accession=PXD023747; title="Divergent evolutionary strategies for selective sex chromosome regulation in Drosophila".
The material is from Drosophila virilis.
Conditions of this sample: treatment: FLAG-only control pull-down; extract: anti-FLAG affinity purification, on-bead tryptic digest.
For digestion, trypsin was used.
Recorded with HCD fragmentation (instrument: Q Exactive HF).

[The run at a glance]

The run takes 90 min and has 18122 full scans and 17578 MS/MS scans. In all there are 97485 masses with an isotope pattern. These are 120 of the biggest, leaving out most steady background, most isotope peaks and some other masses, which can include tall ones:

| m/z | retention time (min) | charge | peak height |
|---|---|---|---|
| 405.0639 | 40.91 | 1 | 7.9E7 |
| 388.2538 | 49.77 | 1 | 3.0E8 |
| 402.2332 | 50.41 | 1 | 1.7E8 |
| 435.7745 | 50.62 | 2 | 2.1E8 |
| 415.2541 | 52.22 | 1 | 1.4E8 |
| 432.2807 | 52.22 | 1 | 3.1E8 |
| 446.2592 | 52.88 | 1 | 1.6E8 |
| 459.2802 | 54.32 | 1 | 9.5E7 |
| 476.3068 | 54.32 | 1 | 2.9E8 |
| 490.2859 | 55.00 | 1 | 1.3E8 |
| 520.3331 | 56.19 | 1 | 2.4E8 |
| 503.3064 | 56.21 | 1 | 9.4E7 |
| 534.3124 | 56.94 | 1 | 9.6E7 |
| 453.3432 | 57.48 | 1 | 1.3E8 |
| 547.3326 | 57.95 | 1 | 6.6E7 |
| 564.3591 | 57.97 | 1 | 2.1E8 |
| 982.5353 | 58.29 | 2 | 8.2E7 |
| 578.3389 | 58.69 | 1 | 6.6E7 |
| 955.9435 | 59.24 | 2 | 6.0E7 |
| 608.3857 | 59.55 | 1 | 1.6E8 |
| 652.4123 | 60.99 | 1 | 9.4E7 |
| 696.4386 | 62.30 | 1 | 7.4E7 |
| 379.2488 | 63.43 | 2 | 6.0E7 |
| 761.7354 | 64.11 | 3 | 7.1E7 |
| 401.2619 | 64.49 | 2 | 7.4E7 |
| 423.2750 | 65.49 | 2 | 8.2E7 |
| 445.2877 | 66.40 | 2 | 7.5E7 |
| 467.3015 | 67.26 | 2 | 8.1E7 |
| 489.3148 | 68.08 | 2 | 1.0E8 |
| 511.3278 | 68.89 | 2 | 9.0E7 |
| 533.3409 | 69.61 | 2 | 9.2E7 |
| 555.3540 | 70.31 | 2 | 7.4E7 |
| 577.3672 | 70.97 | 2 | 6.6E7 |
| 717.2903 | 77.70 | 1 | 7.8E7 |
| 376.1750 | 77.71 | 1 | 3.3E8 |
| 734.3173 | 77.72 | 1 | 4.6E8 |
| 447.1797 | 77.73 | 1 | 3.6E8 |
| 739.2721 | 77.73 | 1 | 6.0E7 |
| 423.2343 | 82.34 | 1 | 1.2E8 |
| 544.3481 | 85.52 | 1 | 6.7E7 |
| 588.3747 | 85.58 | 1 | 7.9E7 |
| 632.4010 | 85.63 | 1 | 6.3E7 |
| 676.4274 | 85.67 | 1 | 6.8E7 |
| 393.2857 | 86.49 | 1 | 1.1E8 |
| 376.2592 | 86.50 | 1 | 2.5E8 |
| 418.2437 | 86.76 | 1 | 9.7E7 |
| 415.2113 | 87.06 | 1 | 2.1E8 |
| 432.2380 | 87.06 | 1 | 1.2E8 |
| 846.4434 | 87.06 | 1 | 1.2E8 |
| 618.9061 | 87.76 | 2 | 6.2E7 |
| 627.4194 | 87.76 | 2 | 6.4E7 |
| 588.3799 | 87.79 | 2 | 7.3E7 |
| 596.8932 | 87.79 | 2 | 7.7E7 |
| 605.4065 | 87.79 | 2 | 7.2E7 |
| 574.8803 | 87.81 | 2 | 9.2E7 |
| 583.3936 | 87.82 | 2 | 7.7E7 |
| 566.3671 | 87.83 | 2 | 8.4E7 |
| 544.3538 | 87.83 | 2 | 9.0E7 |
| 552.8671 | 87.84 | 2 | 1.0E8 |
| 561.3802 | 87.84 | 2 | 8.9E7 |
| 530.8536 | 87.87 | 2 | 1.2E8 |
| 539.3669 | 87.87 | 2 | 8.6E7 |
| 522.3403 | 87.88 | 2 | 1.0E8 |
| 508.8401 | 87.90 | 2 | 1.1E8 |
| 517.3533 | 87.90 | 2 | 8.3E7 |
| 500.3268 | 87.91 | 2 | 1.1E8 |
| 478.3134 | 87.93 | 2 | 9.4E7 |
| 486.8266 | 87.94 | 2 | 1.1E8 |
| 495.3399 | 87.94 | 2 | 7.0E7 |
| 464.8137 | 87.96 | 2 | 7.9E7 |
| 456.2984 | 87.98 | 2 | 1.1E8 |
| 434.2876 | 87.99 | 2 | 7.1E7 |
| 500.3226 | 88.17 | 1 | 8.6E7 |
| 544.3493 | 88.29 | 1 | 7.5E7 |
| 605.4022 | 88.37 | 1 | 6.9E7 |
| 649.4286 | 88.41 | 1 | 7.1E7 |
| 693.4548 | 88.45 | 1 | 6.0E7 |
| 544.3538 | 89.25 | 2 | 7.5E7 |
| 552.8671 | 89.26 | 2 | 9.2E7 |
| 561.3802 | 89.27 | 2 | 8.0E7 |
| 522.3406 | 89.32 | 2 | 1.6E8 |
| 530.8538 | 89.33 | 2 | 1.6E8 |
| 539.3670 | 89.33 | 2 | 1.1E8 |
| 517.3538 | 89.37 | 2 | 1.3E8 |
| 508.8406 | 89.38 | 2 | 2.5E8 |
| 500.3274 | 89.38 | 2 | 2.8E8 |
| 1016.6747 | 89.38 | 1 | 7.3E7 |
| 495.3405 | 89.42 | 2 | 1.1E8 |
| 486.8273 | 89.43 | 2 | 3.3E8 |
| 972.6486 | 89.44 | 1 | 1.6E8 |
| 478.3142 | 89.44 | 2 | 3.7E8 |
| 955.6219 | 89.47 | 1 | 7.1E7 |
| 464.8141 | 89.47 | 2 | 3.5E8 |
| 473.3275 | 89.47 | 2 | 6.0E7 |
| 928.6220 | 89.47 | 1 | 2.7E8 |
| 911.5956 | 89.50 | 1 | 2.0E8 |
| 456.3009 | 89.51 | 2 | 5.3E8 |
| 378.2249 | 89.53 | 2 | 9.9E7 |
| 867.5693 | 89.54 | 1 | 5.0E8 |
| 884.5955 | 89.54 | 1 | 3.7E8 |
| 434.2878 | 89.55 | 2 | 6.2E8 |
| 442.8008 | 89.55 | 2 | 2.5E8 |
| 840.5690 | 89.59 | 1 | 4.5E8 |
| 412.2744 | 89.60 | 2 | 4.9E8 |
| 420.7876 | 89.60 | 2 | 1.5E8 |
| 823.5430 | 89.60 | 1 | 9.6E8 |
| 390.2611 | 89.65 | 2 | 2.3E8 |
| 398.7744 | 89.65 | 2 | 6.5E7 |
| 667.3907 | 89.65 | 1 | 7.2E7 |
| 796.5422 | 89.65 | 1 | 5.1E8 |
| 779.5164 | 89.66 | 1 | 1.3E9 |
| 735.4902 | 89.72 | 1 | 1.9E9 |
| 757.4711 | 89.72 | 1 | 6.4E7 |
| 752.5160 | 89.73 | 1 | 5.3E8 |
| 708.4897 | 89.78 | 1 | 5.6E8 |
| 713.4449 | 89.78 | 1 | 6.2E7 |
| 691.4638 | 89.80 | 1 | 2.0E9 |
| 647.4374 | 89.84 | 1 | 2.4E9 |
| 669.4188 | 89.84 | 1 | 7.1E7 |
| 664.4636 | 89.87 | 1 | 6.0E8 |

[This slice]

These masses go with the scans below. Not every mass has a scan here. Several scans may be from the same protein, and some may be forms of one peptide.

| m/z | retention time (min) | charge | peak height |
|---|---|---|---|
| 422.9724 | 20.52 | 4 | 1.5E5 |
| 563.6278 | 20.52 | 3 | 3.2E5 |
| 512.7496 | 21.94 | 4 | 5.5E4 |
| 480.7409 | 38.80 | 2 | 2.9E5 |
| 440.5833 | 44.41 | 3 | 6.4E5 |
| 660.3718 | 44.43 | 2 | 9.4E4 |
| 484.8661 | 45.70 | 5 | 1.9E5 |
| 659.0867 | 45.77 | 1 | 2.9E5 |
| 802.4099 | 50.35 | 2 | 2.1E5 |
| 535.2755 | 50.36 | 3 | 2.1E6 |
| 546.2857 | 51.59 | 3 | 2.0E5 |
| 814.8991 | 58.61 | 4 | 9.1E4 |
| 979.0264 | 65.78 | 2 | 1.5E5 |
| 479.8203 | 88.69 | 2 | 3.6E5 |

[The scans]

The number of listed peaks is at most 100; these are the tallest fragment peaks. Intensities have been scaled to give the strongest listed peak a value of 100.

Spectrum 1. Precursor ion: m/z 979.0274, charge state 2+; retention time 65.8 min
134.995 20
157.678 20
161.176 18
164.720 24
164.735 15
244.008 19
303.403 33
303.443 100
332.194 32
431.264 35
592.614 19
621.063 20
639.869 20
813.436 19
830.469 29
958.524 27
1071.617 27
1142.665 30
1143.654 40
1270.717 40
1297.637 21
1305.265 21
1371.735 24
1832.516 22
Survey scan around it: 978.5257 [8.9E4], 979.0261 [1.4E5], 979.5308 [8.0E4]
What each peak is: y3 (332.194), y4 (431.264), y9-17 (813.436), y9 (830.469), y10 (958.524), y11 (1071.617), y12 (1142.665), y14 (1270.717), y15 (1371.735)
Leading candidate: GLGLDETGAAIQSAAGLVGQK with an M+1 precursor
Confidence in the match: 90%
Protein: RuvB-like helicase (Dvir\GJ23553, B4LWC5)

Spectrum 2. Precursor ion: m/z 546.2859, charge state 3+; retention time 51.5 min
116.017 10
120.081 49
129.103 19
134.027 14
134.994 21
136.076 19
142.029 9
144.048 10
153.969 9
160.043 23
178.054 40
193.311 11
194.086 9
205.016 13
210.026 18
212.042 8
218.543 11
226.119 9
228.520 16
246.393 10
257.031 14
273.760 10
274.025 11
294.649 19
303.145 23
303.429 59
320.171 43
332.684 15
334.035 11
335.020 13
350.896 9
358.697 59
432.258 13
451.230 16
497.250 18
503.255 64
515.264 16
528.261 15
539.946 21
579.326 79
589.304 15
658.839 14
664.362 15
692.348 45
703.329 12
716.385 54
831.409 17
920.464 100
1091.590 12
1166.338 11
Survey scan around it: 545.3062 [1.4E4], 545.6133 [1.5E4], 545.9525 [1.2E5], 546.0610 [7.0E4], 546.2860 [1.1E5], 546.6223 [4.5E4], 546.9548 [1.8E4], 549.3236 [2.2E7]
What each peak is: imm F (120.081), y1-18 (129.103), imm Y (136.076), internal PQ (226.119), b2-17 (303.145), b2 (320.171), y5(2+) (358.697), y3 (432.258), b4-17 (528.261), precursor-18(3+) (539.946), y4 (579.326), y10(2+) (658.839), b5 (692.348), y5 (716.385), y6 (831.409), b7 (920.464)
Leading candidate: YRPQFLDHFERK with an M+1 precursor
Confidence in the match: 99%
Protein: non-specific serine/threonine protein kinase (Dvir\GJ21419, B4LQ13)

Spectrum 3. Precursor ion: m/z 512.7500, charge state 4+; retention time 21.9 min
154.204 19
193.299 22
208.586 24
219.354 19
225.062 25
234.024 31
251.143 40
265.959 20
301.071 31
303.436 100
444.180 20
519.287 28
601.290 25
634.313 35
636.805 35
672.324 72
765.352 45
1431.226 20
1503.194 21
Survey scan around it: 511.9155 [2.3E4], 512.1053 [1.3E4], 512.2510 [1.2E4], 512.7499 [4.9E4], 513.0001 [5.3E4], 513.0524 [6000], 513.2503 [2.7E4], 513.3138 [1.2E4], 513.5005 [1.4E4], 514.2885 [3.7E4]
What each peak is: y4-18(2+) (251.143), y4 (519.287), b11(2+) (601.290), y5 (634.313), b12(2+) (636.805), b13(2+) (672.324), b15(2+) (765.352)
Leading candidate: SRPADESRNSTAAADEKSR
Confidence in the match: 90%
Protein: Uncharacterized protein, isoform C (Dvir\GJ24067, B4M0B7)

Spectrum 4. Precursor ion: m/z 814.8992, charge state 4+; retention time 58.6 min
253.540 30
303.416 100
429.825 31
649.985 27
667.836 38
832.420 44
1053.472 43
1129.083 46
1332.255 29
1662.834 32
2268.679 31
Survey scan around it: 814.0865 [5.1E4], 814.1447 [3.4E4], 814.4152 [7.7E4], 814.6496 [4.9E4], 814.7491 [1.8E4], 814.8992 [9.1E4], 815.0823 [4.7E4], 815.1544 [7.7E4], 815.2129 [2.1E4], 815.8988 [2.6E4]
What each peak is: b11(2+) (667.836), b14(2+) (832.420), y10 (1053.472)
Leading candidate: IRETKEVYEGEVTELTPVETENPMGGYGK with an M+1 precursor
Confidence in the match: 60%
Protein: RuvB-like helicase (Dvir\GJ23553, B4LWC5), if the peptide is right

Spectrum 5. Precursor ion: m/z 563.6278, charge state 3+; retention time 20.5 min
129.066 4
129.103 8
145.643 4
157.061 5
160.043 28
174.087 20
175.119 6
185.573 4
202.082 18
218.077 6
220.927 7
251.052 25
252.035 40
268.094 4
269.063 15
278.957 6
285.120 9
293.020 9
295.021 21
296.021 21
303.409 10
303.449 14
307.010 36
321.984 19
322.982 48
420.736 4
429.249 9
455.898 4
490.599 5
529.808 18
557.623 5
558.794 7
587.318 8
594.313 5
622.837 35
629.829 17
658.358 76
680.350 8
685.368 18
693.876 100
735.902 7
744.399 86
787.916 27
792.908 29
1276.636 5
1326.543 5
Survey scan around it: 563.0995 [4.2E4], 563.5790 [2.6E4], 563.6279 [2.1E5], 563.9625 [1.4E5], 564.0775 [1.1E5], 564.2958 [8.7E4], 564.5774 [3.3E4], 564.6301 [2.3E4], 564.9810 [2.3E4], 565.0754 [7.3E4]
What each peak is: y1-18 (129.103), a2 (174.087), b2 (202.082), b3-18 (285.120), y9(2+) (529.808), precursor-18(3+) (557.623), y10(2+) (587.318), y11(2+) (622.837), y12(2+) (658.358), y13-17(2+) (685.368), y13(2+) (693.876), y14(2+) (744.399), y15(2+) (787.916)
Leading candidate: NSTAAADEKSRRPASK
Confidence in the match: 90%
Protein: Uncharacterized protein, isoform C (Dvir\GJ24067, B4M0B7)

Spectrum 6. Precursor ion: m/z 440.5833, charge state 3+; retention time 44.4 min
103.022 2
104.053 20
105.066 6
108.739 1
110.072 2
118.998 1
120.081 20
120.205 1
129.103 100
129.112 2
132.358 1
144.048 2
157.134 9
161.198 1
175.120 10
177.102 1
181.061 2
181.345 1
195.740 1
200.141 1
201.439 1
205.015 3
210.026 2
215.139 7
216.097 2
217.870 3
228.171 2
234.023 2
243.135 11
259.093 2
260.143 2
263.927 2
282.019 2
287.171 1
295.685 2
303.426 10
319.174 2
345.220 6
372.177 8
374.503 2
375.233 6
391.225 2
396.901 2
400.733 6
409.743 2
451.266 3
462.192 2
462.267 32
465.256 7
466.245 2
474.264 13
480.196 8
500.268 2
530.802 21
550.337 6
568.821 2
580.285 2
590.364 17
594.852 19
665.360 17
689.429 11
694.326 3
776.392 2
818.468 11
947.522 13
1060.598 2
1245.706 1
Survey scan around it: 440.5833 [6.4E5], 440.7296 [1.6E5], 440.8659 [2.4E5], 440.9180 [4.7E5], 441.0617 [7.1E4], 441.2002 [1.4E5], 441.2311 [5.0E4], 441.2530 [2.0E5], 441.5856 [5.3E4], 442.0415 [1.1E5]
What each peak is: imm M (104.053), y1 (175.120), internal IE-28 (215.139), internal VK (228.171), internal IE (243.135), internal EE (259.093), b2 (260.143), y5-17(2+) (287.171), y5(2+) (295.685), y6(2+) (345.220), internal IEE (372.177), y3 (375.233), y10(3+) (396.901), y7-18(2+) (400.733), y7(2+) (409.743), y4 (462.267), y8-18(2+) (465.256), y8(2+) (474.264), y9(2+) (530.802), y5 (590.364), y10(2+) (594.852), y6 (689.429), y7 (818.468), y8 (947.522), y9 (1060.598)
Leading candidate: MKIEEVKSTVR
Confidence in the match: 99%
Protein: RuvB-like helicase (Dvir\GJ23553, B4LWC5)

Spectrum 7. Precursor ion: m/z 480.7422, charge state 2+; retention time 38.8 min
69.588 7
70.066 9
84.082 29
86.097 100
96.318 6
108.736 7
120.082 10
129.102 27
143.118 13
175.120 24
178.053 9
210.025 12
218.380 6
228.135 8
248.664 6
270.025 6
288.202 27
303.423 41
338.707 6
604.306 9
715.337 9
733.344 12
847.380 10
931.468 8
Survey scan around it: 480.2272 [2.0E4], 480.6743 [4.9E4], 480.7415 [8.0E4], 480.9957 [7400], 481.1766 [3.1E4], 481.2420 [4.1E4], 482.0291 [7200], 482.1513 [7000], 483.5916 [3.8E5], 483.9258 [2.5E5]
What each peak is: imm L/I (86.097), y1 (175.120), b2 (228.135), y2 (288.202), y5 (604.306), y6-18 (715.337), y6 (733.344), y7 (847.380)
Leading candidate: INESNDLR
Confidence in the match: 90%
Protein: Matrin-type domain-containing protein (Dvir\GJ13247, B4LGL3)

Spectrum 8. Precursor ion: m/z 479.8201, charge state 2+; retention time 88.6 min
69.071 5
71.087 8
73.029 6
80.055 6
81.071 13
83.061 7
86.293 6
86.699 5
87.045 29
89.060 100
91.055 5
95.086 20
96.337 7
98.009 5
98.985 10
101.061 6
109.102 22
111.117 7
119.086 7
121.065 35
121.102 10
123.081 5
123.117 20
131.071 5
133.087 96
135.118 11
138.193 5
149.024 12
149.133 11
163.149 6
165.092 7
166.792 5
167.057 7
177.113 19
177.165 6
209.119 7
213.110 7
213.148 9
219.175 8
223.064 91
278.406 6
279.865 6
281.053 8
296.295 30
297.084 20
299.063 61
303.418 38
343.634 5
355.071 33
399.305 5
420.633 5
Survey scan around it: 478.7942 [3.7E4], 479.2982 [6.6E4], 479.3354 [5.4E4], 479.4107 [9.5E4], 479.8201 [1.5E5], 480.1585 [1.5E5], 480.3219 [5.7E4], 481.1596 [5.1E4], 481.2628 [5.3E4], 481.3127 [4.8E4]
What each peak is: no ion series assigned
Leading candidate: no reliable match

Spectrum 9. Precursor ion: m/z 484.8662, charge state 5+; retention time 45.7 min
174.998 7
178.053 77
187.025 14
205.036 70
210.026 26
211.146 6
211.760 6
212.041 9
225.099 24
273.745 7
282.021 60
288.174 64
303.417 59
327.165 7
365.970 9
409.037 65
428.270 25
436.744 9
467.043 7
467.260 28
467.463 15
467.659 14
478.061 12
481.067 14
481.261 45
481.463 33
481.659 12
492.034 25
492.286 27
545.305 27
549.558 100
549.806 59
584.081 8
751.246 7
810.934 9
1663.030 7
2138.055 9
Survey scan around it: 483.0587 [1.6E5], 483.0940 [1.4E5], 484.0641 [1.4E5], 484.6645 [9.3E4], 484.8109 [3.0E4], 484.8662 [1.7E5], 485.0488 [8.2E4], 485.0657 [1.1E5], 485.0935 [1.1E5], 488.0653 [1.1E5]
What each peak is: b2 (225.099), y4(2+) (288.174), y3 (428.270), y7(2+) (436.744), y19(5+) (467.260), y19(5+) M+1 (467.463), precursor-18(5+) (481.067), precursor-17(5+) (481.261), precursor-17(5+) M+1 (481.463), precursor-17(5+) M+2 (481.659)
Leading candidate: SHTEERVERPVVKPAEFRPR with an M+1 precursor
Confidence in the match: 60%
Protein: Uncharacterized protein, isoform C (Dvir\GJ24067, B4M0B7), if the peptide is right

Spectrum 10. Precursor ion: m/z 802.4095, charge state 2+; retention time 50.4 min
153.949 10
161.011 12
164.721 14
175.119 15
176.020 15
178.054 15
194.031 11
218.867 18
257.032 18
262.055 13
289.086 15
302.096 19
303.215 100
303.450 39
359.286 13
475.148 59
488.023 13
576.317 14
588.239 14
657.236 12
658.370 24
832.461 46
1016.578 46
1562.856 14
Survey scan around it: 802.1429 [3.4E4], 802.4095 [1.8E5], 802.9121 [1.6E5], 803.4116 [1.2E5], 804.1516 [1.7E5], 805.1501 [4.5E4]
What each peak is: y1 (175.119), b2 (289.086), internal DEG (302.096), y2 (303.215), b4 (475.148), y5 (576.317), b5 (588.239), y12(2+) (658.370), y7 (832.461), y9 (1016.578)
Leading candidate: [+42.0106]-MDEGIALKQGTDKR
Confidence in the match: 99%
Protein: Uncharacterized protein, isoform C (Dvir\GJ24067, B4M0B7)

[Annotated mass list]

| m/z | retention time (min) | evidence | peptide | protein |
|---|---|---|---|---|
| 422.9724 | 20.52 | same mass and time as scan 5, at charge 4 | NSTAAADEKSRRPASK | Uncharacterized protein, isoform C (B4M0B7) |
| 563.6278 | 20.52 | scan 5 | NSTAAADEKSRRPASK | Uncharacterized protein, isoform C (B4M0B7) |
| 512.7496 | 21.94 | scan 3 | SRPADESRNSTAAADEKSR | Uncharacterized protein, isoform C (B4M0B7) |
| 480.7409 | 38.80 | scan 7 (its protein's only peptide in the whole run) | INESNDLR | Matrin-type domain-containing protein (B4LGL3) (rests on one peptide) |
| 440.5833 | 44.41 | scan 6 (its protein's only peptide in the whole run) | MKIEEVKSTVR | RuvB-like helicase (B4LWC5) (rests on one peptide) |
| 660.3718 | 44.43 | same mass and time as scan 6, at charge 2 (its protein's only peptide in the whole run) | MKIEEVKSTVR | RuvB-like helicase (B4LWC5) (rests on one peptide) |
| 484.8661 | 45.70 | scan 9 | SHTEERVERPVVKPAEFRPR with an M+1 precursor (uncertain) | Uncharacterized protein, isoform C (B4M0B7), if the peptide is right |
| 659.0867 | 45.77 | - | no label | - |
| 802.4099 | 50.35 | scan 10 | [+42.0106]-MDEGIALKQGTDKR | Uncharacterized protein, isoform C (B4M0B7) |
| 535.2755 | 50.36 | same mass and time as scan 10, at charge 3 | [+42.0106]-MDEGIALKQGTDKR | Uncharacterized protein, isoform C (B4M0B7) |
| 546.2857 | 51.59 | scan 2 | YRPQFLDHFERK with an M+1 precursor | non-specific serine/threonine protein kinase (B4LQ13) |
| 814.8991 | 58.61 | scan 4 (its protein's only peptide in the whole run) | IRETKEVYEGEVTELTPVETENPMGGYGK with an M+1 precursor (uncertain) | RuvB-like helicase (B4LWC5), if the peptide is right (rests on one peptide) |
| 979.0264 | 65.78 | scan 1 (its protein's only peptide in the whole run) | GLGLDETGAAIQSAAGLVGQK with an M+1 precursor | RuvB-like helicase (B4LWC5) (rests on one peptide) |
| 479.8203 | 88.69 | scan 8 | no label | - |

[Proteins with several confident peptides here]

- Scans 1 and 6: 2 peptides of RuvB-like helicase (Dvir\GJ23553, B4LWC5). These scans cover residues 1-11 and 23-43 of its 456 residues. Scan 4 may belong here too.
- Scans 3, 5 and 10: 3 peptides of Uncharacterized protein, isoform C (Dvir\GJ24067, B4M0B7). These scans cover residues 1-14 and 809-832 of its 1332 residues. Scan 9 may belong here too.